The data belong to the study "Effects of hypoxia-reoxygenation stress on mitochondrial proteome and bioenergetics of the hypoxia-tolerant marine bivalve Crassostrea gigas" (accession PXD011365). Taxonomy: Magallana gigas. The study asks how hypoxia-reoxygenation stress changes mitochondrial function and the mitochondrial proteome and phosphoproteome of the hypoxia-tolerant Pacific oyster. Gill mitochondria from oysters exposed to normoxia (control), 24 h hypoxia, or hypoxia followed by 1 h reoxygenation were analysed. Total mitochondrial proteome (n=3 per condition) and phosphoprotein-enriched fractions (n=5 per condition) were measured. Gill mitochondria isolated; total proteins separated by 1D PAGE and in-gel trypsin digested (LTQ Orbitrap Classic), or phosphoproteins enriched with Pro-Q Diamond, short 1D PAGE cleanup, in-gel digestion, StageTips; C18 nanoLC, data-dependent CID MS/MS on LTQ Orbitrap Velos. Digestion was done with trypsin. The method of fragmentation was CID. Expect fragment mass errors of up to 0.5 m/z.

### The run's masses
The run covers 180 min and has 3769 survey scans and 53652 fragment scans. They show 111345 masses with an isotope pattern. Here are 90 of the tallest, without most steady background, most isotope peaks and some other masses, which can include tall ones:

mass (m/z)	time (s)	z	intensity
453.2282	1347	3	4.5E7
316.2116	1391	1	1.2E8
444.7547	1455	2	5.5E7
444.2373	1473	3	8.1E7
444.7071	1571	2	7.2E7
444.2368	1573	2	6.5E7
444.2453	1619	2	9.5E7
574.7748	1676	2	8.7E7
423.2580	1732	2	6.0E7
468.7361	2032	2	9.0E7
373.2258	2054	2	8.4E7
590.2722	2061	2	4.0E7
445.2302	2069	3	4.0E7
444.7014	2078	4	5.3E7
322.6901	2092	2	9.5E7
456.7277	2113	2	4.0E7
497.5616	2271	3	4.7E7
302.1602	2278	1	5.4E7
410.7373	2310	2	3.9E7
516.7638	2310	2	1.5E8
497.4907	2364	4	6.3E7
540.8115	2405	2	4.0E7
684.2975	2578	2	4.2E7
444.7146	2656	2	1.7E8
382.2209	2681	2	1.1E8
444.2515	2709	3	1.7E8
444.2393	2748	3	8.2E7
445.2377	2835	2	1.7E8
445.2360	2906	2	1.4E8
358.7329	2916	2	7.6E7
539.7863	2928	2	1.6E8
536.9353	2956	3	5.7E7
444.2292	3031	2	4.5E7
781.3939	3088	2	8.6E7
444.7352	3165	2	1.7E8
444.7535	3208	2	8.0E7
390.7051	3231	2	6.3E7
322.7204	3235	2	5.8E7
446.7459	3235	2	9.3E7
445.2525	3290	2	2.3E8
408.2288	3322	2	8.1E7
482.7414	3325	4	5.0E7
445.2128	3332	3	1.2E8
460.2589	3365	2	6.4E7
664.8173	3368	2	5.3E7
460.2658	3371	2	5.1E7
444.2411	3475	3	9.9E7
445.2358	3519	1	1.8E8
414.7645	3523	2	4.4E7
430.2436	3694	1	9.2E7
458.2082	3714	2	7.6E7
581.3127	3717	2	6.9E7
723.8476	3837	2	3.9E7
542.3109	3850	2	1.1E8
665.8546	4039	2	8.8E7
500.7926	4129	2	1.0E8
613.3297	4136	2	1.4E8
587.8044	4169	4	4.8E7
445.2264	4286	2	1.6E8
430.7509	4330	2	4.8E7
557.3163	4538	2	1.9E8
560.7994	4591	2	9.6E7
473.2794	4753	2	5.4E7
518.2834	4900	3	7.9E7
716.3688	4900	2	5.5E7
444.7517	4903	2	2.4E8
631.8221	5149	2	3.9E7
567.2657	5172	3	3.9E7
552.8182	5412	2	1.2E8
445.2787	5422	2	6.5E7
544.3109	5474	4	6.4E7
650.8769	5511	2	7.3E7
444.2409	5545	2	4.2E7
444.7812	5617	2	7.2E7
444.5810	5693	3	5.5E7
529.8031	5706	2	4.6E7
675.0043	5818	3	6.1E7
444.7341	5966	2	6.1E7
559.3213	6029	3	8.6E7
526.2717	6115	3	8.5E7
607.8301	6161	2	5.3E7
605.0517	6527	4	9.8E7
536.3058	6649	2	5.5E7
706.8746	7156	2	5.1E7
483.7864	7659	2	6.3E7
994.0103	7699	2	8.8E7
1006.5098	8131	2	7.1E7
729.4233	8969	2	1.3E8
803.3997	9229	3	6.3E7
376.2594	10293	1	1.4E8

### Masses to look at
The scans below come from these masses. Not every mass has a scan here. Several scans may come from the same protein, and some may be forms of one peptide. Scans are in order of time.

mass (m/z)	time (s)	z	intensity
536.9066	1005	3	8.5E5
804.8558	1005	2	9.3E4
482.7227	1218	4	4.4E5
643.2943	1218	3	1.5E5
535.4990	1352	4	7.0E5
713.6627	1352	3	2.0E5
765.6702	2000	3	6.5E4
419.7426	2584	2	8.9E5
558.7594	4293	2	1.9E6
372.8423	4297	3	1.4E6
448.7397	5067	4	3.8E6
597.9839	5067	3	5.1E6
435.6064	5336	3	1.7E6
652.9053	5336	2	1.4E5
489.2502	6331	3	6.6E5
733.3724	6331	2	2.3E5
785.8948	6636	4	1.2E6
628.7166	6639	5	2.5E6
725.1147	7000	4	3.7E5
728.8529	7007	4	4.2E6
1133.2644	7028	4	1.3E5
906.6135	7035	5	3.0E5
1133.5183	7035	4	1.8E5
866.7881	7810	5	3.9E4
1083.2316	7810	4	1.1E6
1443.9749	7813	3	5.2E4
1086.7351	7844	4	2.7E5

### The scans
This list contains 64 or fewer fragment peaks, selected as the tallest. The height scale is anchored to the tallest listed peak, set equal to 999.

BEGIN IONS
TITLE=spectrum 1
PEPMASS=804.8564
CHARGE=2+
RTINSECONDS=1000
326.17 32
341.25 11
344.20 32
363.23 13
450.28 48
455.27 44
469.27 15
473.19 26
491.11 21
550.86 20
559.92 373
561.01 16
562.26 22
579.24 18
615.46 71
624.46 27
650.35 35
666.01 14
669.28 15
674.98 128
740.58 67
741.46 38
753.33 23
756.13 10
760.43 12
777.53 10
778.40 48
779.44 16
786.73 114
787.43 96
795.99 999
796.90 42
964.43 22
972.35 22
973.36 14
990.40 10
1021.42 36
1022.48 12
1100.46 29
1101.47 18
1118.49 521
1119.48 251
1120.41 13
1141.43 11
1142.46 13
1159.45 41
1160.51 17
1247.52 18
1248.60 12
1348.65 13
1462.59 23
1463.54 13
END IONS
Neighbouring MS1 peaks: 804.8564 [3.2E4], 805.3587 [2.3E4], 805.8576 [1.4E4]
Annotation: {"b3-H2O": 344.20, "y4": 450.28, "b4-H2O": 473.19, "b4": 491.11, "y11-H2O++": 550.86, "y11++": 559.92, "y5-NH3": 562.26, "y5": 579.24, "y12++": 624.46, "y6": 650.35, "y13++": 674.98, "y14++": 740.58, "y7": 778.40, "y7 M+1": 779.44, "precursor-H2O++": 795.99, "y9": 964.43, "y10": 1021.42, "y10 M+1": 1022.48, "y11-H2O": 1100.46, "y11": 1118.49, "y11 M+1": 1119.48, "b11-H2O": 1141.43, "b11": 1159.45, "b11 M+1": 1160.51}
Top candidate: EMTEPGGEKAESSEK, 0.99
Protein: Arb2 domain-containing protein (CGI_10003651, K1R8U3, Magallana gigas)

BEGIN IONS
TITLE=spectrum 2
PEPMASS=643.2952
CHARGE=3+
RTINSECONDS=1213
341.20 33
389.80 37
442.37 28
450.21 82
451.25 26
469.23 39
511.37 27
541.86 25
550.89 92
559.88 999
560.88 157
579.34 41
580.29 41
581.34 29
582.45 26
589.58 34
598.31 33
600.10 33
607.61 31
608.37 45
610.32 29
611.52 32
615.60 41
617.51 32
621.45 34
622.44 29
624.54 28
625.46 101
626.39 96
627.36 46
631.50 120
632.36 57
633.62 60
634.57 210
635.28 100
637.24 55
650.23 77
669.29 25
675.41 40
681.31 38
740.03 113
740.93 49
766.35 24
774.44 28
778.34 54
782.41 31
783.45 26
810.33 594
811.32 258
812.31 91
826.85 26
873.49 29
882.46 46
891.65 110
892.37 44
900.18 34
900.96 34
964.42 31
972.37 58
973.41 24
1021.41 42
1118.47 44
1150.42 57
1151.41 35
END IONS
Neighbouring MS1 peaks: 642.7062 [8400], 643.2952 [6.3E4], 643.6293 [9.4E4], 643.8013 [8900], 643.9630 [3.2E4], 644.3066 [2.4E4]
Against scan 1, the neutral mass is about 319.17 Da heavier. Shared peaks include scan 1's y4, y5, y6, y7, y11 and y11++. Shifted by that mass: that scan's b4 to 810.33 (b6 here).
Annotation: {"y4": 450.21, "y4 M+1": 451.25, "y11-H2O++": 550.89, "y11++": 559.88, "y5": 579.34, "b4": 580.29, "y6": 650.23, "b5": 681.31, "b13++": 740.03, "y7": 778.34, "b6": 810.33, "b6 M+1": 811.32, "b15++": 826.85, "b16++": 891.65, "y11": 1118.47, "b10": 1150.42, "b10 M+1": 1151.41}
Top candidate: YREMTEPGGEKAESSEK, 0.99
Protein: Arb2 domain-containing protein (CGI_10003651, K1R8U3, Magallana gigas)

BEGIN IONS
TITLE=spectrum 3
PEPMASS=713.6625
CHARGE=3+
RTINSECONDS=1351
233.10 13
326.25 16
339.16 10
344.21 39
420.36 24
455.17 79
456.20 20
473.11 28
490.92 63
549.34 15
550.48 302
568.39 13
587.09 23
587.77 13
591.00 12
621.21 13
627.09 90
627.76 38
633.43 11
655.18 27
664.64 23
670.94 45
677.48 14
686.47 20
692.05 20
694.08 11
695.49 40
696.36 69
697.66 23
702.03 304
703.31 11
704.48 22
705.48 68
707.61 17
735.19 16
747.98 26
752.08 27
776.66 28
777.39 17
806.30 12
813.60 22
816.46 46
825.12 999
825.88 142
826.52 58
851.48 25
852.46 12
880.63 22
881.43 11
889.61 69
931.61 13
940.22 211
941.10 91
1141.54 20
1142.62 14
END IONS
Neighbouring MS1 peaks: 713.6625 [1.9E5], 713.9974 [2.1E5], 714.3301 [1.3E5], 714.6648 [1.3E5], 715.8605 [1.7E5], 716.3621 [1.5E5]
Compared with scan 1, this peptide measures about 530.27 Da heavier. Shared peaks include that scan's b4. Shifted by that mass, divided by the ion's charge: scan 1's y11++ to 825.12 (y16++ here), y13++ to 940.22 (y18++ here).
Annotation: {"b4-H2O": 473.11, "b4": 490.92, "y16+++": 550.48, "b6-H2O or y18+++": 627.09, "b7": 702.03, "y14++": 747.98, "y16++": 825.12, "y18++": 940.22}
Top candidate: EMTEPGGEKAESSEKESSVK, 0.99
Protein: Arb2 domain-containing protein (CGI_10003651, K1R8U3, Magallana gigas)

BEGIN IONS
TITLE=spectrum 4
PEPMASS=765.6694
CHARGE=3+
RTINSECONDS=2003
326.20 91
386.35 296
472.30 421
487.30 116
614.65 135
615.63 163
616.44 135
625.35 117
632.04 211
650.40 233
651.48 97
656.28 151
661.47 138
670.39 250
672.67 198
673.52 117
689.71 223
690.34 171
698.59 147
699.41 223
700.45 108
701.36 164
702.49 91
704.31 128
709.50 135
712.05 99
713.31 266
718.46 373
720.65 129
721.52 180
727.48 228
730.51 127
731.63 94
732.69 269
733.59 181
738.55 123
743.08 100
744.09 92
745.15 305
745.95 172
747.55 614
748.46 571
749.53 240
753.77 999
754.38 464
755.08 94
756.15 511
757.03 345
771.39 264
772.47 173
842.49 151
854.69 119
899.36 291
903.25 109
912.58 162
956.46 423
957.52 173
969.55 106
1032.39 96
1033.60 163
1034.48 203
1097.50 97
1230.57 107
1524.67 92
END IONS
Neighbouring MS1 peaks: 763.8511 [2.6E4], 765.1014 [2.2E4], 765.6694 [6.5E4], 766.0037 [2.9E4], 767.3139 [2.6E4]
Annotation: {"y7++": 386.35, "y4": 472.30, "y6-H2O": 656.28, "b13-H2O++": 661.47, "b13++": 670.39, "y21+++ or b14-H2O++": 689.71, "b15-H2O++": 718.46, "y16++": 721.52, "b15++": 727.48, "b16-H2O++": 753.77, "y7": 771.39, "y8": 842.49, "y18++ or b18++": 854.69, "y9": 899.36, "b19++": 912.58, "y10": 956.46, "y10 M+1": 957.52, "y20++": 969.55, "b10": 1097.50, "b16": 1524.67}
Top candidate: EVETEHEGGEGGQGGAPSDPEVK, 0.90
Protein: alpha-1,2-Mannosidase (A0A8W8JPH4, Magallana gigas)

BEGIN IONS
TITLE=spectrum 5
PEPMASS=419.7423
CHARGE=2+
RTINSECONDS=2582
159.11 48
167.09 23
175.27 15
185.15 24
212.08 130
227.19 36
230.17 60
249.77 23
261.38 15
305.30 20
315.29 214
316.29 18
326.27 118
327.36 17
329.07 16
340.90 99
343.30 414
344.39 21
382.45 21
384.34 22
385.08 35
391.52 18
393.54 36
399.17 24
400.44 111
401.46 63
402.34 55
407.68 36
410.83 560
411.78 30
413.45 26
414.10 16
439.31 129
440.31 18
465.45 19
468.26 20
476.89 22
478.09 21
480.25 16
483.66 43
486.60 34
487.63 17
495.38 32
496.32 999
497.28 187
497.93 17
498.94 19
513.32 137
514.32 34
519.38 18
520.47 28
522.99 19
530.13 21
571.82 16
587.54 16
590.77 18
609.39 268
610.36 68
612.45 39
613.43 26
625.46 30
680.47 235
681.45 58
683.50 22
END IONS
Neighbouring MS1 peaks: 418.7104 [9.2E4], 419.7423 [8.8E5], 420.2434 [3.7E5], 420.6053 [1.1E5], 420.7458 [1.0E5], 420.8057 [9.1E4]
Annotation: {"b2": 159.11, "b3-H2O": 212.08, "y2": 227.19, "b3": 230.17, "a4": 315.29, "y3": 326.27, "y7++": 340.90, "b4": 343.30, "b5": 400.44, "precursor-H2O++": 410.83, "y4": 439.31, "y4 M+1": 440.31, "b6-H2O": 495.38, "y5": 496.32, "y5 M+1": 497.28, "b6": 513.32, "b6 M+1": 514.32, "y6": 609.39, "y6 M+1": 610.36, "b7": 612.45, "y7": 680.47, "y7 M+1": 681.45, "b8": 683.50}
Top candidate: ASAIGIVAH, 0.99
Protein: Arb2 domain-containing protein (CGI_10003651, K1R8U3, Magallana gigas)

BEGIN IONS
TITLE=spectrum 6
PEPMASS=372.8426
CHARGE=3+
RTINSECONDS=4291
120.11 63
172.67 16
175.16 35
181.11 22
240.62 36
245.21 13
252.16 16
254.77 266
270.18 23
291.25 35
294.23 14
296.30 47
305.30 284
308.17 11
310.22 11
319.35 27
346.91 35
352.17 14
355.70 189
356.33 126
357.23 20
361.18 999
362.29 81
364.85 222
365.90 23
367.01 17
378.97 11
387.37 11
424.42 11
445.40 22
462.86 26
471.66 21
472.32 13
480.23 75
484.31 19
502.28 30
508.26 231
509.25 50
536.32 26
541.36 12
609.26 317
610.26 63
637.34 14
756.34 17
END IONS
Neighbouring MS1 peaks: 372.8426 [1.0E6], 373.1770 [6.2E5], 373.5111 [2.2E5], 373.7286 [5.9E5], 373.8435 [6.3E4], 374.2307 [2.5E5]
Annotation: {"imm F": 120.11, "y1": 175.16, "y2++": 181.11, "b4++": 240.62, "y3++": 254.77, "b5-H2O++": 296.30, "b5++": 305.30, "y4++": 319.35, "y2": 361.18, "y2 M+1": 362.29, "b7-H2O++": 462.86, "b7++": 471.66, "b4": 480.23, "y3": 508.26, "y3 M+1": 509.25, "b5": 609.26, "b5 M+1": 610.26, "y4": 637.34, "b6": 756.34}
Top candidate: NHIDEFWR, 0.90
Protein: Arb2 domain-containing protein (CGI_10003651, K1R8U3, Magallana gigas)

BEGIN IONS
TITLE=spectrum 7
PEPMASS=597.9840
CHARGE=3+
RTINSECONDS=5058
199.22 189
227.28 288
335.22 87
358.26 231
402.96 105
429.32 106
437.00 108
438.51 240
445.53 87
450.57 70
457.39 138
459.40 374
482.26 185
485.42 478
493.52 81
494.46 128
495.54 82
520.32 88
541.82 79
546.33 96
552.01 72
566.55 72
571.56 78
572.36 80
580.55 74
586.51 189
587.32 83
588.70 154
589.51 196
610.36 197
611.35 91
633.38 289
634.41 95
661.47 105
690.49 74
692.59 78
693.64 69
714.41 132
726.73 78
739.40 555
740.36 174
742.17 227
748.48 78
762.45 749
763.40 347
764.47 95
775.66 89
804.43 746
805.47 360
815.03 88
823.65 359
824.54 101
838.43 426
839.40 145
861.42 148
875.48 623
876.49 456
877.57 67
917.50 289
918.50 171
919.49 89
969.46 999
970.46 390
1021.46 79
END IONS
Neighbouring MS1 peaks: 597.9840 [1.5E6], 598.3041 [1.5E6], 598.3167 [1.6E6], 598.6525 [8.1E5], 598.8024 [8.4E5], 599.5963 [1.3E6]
Annotation: {"b7++": 402.96, "y7++": 438.51, "b8++": 459.40, "b4": 520.32, "y4": 546.33, "y9++": 552.01, "b10++": 566.55, "y10-H2O++": 571.56, "y10++": 580.55, "b5": 633.38, "b5 M+1": 634.41, "y5": 661.47, "b6": 690.49, "b12++": 692.59, "b13++": 742.17, "y6": 762.45, "y6 M+1": 763.40, "b7": 804.43, "b7 M+1": 805.47, "b14++": 823.65, "y7": 875.48, "b8": 917.50, "b8 M+1": 918.50}
Top candidate: RYEALGNIITDHVYK, 0.99
Protein: Arb2 domain-containing protein (CGI_10003651, K1R8U3, Magallana gigas)

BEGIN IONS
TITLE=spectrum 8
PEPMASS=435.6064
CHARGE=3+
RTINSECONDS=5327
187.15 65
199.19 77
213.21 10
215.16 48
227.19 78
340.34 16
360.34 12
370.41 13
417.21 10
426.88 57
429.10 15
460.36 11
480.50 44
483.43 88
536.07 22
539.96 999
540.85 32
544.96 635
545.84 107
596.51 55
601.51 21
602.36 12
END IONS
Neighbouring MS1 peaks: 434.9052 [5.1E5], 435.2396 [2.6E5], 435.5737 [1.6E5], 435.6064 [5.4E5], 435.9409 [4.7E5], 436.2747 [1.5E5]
Annotation: {"y3++": 187.15, "a2": 199.19, "b2": 227.19, "y8++": 426.88, "y9++": 483.43, "y10++": 539.96, "y5": 544.96, "y5 M+1": 545.84, "y11++": 596.51}
Top candidate: LLILIHGN[Deamidated]GVVR, 0.90
Protein: Arb2 domain-containing protein (CGI_10003651, K1R8U3, Magallana gigas)

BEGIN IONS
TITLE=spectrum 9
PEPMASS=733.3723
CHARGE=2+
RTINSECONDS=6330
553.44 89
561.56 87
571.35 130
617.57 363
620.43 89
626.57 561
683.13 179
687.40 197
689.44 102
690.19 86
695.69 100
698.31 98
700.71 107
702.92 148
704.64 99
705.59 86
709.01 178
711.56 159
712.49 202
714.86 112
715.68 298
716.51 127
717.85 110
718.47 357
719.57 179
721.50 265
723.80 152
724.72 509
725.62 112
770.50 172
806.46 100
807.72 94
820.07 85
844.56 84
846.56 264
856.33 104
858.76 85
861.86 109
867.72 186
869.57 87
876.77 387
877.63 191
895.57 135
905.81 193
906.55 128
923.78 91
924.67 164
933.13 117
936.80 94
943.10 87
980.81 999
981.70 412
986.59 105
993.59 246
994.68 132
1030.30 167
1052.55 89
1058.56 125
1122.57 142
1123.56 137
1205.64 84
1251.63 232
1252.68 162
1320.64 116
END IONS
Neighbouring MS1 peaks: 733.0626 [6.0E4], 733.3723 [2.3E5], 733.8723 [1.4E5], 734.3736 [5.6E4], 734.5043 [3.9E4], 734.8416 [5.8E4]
Annotation: {"y4": 571.35, "y9-H2O++": 617.57, "b5": 620.43, "y9++": 626.57, "y10++": 683.13, "y5": 718.47, "y5 M+1": 719.57, "precursor-H2O++": 724.72, "y6": 846.56, "b7": 895.57, "y7": 993.59, "y7 M+1": 994.68, "b8": 1058.56, "y8": 1122.57, "b9": 1205.64, "y9": 1251.63, "y9 M+1": 1252.68}
Top candidate: TLEEFKFYFNK, 0.99
Protein: Arb2 domain-containing protein (CGI_10003651, K1R8U3, Magallana gigas)

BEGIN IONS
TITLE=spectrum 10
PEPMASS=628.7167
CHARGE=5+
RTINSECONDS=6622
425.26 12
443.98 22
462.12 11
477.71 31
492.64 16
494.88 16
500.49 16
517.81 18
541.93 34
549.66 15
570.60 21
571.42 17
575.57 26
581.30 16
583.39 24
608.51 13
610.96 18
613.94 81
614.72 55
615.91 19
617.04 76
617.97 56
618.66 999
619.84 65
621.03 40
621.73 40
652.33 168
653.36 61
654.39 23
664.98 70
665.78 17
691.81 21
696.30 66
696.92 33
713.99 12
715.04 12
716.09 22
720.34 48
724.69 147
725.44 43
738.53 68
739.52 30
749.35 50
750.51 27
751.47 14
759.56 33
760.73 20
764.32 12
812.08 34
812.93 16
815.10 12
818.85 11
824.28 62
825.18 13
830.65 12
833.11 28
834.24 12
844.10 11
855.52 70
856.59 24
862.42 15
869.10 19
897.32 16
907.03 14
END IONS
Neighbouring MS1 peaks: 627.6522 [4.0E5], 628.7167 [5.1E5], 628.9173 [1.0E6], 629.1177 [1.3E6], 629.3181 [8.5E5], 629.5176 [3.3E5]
Annotation: {"b6": 652.33, "b6 M+1": 653.36, "y14++": 855.52}
Top candidate: VKIPVDPKPEEPTSFFYMSEDALEKDK, 0.90
Protein: Arb2 domain-containing protein (CGI_10003651, K1R8U3, Magallana gigas)

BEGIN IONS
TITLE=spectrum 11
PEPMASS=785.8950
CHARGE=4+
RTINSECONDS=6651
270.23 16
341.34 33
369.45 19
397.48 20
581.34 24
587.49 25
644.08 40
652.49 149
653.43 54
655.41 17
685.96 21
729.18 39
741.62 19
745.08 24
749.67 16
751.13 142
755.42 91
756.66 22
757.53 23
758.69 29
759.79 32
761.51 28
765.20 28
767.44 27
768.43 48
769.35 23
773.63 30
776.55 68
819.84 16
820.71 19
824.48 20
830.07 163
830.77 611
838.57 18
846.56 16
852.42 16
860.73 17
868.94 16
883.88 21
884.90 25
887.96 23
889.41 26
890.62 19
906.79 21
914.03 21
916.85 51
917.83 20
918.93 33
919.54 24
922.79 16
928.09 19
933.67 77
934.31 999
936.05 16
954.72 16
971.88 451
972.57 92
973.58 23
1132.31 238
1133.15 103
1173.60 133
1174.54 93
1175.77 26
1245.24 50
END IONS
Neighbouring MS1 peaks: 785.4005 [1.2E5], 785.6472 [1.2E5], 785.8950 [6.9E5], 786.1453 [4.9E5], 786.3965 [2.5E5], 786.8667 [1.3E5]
Annotation: {"b3": 341.34, "b6": 652.49, "b6 M+1": 653.43, "y19+++": 755.42, "y21+++": 830.07, "y25+++": 971.88, "y19++": 1132.31}
Top candidate: VKIPVDPKPEEPTSFFYMSEDALEKDK at M+1, 0.50
Protein: Arb2 domain-containing protein (CGI_10003651, K1R8U3, Magallana gigas), if the peptide is right

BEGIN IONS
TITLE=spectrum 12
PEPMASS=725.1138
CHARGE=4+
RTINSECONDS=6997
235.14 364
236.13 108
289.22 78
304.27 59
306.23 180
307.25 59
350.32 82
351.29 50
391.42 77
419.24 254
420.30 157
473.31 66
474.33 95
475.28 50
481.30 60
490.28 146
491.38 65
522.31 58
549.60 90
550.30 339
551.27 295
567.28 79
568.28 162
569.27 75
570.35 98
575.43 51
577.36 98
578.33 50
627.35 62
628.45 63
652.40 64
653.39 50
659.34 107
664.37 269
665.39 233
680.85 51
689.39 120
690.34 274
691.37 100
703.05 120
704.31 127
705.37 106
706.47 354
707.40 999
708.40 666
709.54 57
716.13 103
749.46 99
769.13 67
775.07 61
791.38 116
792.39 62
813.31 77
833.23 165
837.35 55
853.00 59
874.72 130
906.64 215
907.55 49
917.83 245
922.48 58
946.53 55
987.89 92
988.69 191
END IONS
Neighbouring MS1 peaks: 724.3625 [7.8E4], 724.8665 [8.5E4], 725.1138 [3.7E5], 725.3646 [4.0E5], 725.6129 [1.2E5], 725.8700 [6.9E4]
Annotation: {"y5": 575.43, "b6": 652.40, "b17+++": 659.34, "y11++": 690.34, "y6": 704.31, "b13++": 716.13, "b7": 749.46, "y7": 791.38, "y7 M+1": 792.39, "b15++ or y14++": 833.23, "b23+++": 874.72, "b16++": 906.64, "y8": 922.48, "b17++": 987.89}
Top candidate: VKIPVDPKPEEPTSFFYMSEDALEK at M+1, 0.99
Protein: Arb2 domain-containing protein (CGI_10003651, K1R8U3, Magallana gigas)

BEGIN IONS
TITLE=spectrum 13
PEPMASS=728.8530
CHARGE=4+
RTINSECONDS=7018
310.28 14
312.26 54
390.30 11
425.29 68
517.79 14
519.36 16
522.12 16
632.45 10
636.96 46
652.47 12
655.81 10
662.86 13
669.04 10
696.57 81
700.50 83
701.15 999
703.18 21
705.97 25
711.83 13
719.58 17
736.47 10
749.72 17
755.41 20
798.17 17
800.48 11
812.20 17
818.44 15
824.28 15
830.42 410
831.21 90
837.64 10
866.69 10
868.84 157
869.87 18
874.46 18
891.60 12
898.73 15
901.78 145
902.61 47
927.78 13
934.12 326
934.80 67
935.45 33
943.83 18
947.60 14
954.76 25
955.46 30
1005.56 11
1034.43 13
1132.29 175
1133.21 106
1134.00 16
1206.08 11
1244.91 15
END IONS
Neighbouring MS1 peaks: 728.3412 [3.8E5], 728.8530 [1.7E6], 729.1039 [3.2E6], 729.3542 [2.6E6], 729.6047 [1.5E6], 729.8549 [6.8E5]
Annotation: {"b4": 425.29, "y6": 703.18, "y19+++": 755.41, "y21+++": 830.42, "y22+++": 868.84, "y23+++": 901.78, "y24+++": 934.12, "y16++": 954.76, "y19++ or b20-H2O++": 1132.29}
Top candidate: IPVDPKPEEPTSFFYMSEDALEKDK, 0.99
Protein: Arb2 domain-containing protein (CGI_10003651, K1R8U3, Magallana gigas)

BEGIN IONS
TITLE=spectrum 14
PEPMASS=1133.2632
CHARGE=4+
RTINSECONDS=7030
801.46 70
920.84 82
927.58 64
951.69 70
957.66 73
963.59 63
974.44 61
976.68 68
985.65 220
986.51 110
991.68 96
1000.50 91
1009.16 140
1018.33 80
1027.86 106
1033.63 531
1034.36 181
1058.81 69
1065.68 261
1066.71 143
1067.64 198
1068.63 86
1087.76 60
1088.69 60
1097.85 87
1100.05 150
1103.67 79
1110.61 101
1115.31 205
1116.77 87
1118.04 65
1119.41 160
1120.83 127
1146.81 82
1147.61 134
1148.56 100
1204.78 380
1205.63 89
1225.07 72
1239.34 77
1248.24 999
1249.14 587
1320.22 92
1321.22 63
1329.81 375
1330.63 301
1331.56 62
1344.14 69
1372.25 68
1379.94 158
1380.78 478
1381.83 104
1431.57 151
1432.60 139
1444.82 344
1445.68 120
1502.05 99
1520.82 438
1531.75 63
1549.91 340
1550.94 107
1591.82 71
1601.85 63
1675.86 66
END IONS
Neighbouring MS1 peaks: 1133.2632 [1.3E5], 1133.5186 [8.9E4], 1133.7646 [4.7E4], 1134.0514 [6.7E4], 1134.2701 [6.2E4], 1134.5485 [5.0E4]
Annotation: {"y14++": 801.46, "y25+++": 963.59, "y18++": 985.65, "y27+++": 1033.63, "y19++": 1065.68, "b10": 1103.67, "b20-H2O++": 1110.61, "b20++": 1119.41, "y21++": 1204.78, "y22++": 1248.24, "y23++ or b23++": 1329.81, "y36+++": 1344.14, "y24++ or b24++": 1379.94, "y25++": 1444.82, "y27++": 1549.91, "y14": 1601.85}
Top candidate: AKN[Deamidated]WASSLDELDTPIETYSDYC[Carbamidomethyl]PTVAAGTDKHEYTSYSSR, 0.40 / AKNWASSLDELDTPIETYSDYC[Carbamidomethyl]PTVAAGTDKHEYTSYSSR at M+1, 0.40
Protein: Arb2 domain-containing protein (CGI_10003651, K1R8U3, Magallana gigas), if the peptide is right

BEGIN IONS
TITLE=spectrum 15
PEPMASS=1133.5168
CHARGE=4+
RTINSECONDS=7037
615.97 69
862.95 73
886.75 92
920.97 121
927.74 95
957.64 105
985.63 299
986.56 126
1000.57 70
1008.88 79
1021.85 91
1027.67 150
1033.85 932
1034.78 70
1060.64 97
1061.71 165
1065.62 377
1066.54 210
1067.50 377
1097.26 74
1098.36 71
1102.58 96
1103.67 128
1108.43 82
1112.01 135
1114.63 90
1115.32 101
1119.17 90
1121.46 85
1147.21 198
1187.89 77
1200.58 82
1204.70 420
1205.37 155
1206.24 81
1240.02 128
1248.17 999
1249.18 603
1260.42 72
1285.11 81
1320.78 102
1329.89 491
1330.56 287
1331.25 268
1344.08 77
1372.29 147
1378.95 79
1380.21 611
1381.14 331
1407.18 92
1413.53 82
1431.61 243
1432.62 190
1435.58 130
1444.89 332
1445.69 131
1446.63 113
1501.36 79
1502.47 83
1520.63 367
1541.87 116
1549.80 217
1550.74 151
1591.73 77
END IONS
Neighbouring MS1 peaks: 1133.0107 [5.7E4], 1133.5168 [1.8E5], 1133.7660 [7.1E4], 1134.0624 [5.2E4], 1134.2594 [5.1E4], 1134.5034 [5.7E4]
Annotation: {"y23+++ or y16++": 886.75, "y18++": 985.63, "y27+++": 1033.85, "y19++": 1065.62, "y28+++": 1067.50, "b10": 1102.58, "b20++": 1119.17, "y20++": 1147.21, "b21++": 1200.58, "y21++": 1204.70, "y22++": 1248.17, "y23++": 1329.89, "b12": 1330.56, "y36+++": 1344.08, "y24++": 1380.21, "b13-H2O": 1413.53, "b13": 1431.61, "b13 M+1": 1432.62, "y25++": 1444.89, "y26++": 1501.36, "y27++": 1549.80}
Top candidate: AKNWASSLDELDTPIETYSDYC[Carbamidomethyl]PTVAAGTDKHEYTSYSSR at M+2, 0.90
Protein: Arb2 domain-containing protein (CGI_10003651, K1R8U3, Magallana gigas)

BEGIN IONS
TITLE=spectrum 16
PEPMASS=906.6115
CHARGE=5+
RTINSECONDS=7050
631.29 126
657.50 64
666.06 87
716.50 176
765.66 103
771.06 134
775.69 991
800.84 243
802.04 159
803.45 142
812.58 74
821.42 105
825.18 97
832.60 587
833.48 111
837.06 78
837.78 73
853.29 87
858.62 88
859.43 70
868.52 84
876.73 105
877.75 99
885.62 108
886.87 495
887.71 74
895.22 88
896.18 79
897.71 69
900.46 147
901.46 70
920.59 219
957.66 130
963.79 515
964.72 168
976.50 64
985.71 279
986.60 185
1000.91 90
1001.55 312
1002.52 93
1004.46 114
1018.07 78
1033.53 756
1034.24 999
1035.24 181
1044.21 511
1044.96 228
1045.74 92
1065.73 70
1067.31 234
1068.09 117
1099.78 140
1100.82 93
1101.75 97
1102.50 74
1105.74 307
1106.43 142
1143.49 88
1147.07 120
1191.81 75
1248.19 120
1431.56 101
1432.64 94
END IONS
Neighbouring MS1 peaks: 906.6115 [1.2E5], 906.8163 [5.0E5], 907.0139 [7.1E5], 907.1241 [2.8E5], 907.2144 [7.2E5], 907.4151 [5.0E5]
Annotation: {"b12++": 666.06, "b13++": 716.50, "b15++": 821.42, "y22+++": 832.60, "y15++": 837.06, "b8": 858.62, "y23+++ or y16++": 886.87, "y24+++": 920.59, "y25+++": 963.79, "y18++": 985.71, "y26+++": 1001.55, "b18++": 1018.07, "y27+++": 1033.53, "y19++": 1065.73, "y28+++": 1067.31, "b10": 1102.50, "y29+++": 1105.74, "y30+++": 1143.49, "y20++": 1147.07, "y22++": 1248.19, "b13": 1431.56, "b13 M+1": 1432.64}
Top candidate: AKNWASSLDELDTPIETYSDYC[Carbamidomethyl]PTVAAGTDKHEYTSYSSR, 0.90
Protein: Arb2 domain-containing protein (CGI_10003651, K1R8U3, Magallana gigas)

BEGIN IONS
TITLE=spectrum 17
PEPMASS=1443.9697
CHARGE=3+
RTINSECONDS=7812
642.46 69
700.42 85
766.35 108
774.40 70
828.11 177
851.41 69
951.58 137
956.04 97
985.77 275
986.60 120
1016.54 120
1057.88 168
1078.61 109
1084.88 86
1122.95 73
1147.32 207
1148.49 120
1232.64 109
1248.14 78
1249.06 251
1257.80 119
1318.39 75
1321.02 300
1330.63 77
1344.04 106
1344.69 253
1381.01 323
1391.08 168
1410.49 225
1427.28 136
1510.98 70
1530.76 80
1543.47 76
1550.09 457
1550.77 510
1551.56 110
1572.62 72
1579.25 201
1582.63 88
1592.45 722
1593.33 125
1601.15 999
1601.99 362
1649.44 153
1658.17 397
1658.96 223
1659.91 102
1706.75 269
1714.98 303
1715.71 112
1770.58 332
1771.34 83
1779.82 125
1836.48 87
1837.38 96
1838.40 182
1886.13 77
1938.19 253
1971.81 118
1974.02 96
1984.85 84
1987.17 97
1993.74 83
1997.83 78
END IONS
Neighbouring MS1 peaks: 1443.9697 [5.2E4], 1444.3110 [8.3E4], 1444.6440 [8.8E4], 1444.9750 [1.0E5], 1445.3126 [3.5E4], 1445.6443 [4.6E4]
Against scan 16, this peptide measures about 199.13 Da lighter. The peaks in common include scan 16's y18++, y20++ and y22++. Shifted by that mass: that scan's b13 to 1232.64 (b11 here).
Annotation: {"b6-NH3": 642.46, "y6": 700.42, "b7": 774.40, "y18++": 985.77, "b9": 1016.54, "y20++": 1147.32, "b11": 1232.64, "y22++": 1248.14, "y10": 1257.80, "y36+++": 1344.04, "y13": 1530.76, "y27++": 1550.09, "b29-H2O++": 1592.45, "b29++": 1601.15, "y29++": 1658.17, "y32++": 1836.48}
Top candidate: NWASSLDELDTPIETYSDYC[Carbamidomethyl]PTVAAGTDKHEYTSYSSR, 0.90
Protein: Arb2 domain-containing protein (CGI_10003651, K1R8U3, Magallana gigas)

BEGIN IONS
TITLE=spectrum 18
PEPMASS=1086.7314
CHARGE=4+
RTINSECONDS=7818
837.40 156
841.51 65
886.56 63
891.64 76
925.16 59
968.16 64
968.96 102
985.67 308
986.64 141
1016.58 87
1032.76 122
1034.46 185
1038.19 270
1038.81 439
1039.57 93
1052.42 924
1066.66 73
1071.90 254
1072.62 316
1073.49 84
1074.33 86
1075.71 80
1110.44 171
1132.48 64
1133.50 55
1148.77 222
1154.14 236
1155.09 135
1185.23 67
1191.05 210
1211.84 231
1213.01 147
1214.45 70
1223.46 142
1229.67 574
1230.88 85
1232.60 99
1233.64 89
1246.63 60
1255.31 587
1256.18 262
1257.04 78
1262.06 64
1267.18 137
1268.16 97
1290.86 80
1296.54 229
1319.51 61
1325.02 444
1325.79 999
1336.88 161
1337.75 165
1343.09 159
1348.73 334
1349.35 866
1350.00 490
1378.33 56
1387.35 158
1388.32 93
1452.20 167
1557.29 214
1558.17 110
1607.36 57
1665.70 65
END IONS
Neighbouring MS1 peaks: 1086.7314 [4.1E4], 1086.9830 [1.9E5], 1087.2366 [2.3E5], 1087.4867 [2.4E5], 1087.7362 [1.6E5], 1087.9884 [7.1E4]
Annotation: {"y23+++": 891.64, "y24+++": 925.16, "y25+++": 968.16, "y18++": 985.67, "b9": 1016.58, "y19++": 1072.62, "y29+++": 1110.44, "y20++": 1154.14, "y31+++": 1191.05, "y21++": 1211.84, "b11-H2O": 1214.45, "y32+++": 1229.67, "b11": 1232.60, "b11 M+1": 1233.64, "y22++": 1255.31, "y33+++": 1267.18, "y35+++": 1325.02, "y23++ or b23++": 1336.88, "y36+++": 1348.73, "y24-H2O++": 1378.33, "y24++": 1387.35, "y28++": 1607.36}
Top candidate: NWASSLDELDTPIETYSDYC[Propionamide]PTVAAGTDKHEYTSYSSR, 0.40
Protein: Arb2 domain-containing protein (CGI_10003651, K1R8U3, Magallana gigas), if the peptide is right

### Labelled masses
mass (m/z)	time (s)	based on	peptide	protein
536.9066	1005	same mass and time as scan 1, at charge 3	EMTEPGGEKAESSEK	Arb2 domain-containing protein (K1R8U3)
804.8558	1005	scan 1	EMTEPGGEKAESSEK	Arb2 domain-containing protein (K1R8U3)
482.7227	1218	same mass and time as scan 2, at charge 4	YREMTEPGGEKAESSEK	Arb2 domain-containing protein (K1R8U3)
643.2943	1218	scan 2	YREMTEPGGEKAESSEK	Arb2 domain-containing protein (K1R8U3)
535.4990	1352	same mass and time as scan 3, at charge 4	EMTEPGGEKAESSEKESSVK	Arb2 domain-containing protein (K1R8U3)
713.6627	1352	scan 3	EMTEPGGEKAESSEKESSVK	Arb2 domain-containing protein (K1R8U3)
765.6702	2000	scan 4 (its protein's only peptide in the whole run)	EVETEHEGGEGGQGGAPSDPEVK	alpha-1,2-Mannosidase (A0A8W8JPH4) (rests on one peptide)
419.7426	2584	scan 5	ASAIGIVAH	Arb2 domain-containing protein (K1R8U3)
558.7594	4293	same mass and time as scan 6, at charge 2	NHIDEFWR	Arb2 domain-containing protein (K1R8U3)
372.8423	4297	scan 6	NHIDEFWR	Arb2 domain-containing protein (K1R8U3)
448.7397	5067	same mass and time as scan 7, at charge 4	RYEALGNIITDHVYK	Arb2 domain-containing protein (K1R8U3)
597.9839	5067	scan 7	RYEALGNIITDHVYK	Arb2 domain-containing protein (K1R8U3)
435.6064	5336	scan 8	LLILIHGN[Deamidated]GVVR	Arb2 domain-containing protein (K1R8U3)
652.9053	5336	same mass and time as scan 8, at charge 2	LLILIHGN[Deamidated]GVVR	Arb2 domain-containing protein (K1R8U3)
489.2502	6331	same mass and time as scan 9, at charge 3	TLEEFKFYFNK	Arb2 domain-containing protein (K1R8U3)
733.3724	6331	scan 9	TLEEFKFYFNK	Arb2 domain-containing protein (K1R8U3)
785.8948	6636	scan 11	VKIPVDPKPEEPTSFFYMSEDALEKDK at M+1 (only a guess)	Arb2 domain-containing protein (K1R8U3), if the peptide is right
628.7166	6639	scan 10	VKIPVDPKPEEPTSFFYMSEDALEKDK	Arb2 domain-containing protein (K1R8U3)
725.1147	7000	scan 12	VKIPVDPKPEEPTSFFYMSEDALEK at M+1	Arb2 domain-containing protein (K1R8U3)
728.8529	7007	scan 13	IPVDPKPEEPTSFFYMSEDALEKDK	Arb2 domain-containing protein (K1R8U3)
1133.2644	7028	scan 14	AKN[Deamidated]WASSLDELDTPIETYSDYC[Carbamidomethyl]PTVAAGTDKHEYTSYSSR (only a guess)	Arb2 domain-containing protein (K1R8U3), if the peptide is right
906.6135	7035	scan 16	AKNWASSLDELDTPIETYSDYC[Carbamidomethyl]PTVAAGTDKHEYTSYSSR	Arb2 domain-containing protein (K1R8U3)
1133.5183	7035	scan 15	AKNWASSLDELDTPIETYSDYC[Carbamidomethyl]PTVAAGTDKHEYTSYSSR at M+2	Arb2 domain-containing protein (K1R8U3)
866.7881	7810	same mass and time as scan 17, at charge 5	NWASSLDELDTPIETYSDYC[Carbamidomethyl]PTVAAGTDKHEYTSYSSR	Arb2 domain-containing protein (K1R8U3)
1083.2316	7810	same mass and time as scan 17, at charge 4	NWASSLDELDTPIETYSDYC[Carbamidomethyl]PTVAAGTDKHEYTSYSSR	Arb2 domain-containing protein (K1R8U3)
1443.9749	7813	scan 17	NWASSLDELDTPIETYSDYC[Carbamidomethyl]PTVAAGTDKHEYTSYSSR	Arb2 domain-containing protein (K1R8U3)
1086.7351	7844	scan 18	NWASSLDELDTPIETYSDYC[Propionamide]PTVAAGTDKHEYTSYSSR (only a guess)	Arb2 domain-containing protein (K1R8U3), if the peptide is right

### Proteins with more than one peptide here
- Scans 1, 2, 3, 5, 6, 7, 8, 9, 10, 12, 13, 15, 16 and 17: 13 peptides of Arb2 domain-containing protein (CGI_10003651, K1R8U3, Magallana gigas). These scans cover residues 114-124, 152-166, 176-214, 289-297, 310-317, 348-387 and 398-419 of its 453 residues. Scans 11, 14 and 18 may belong here too.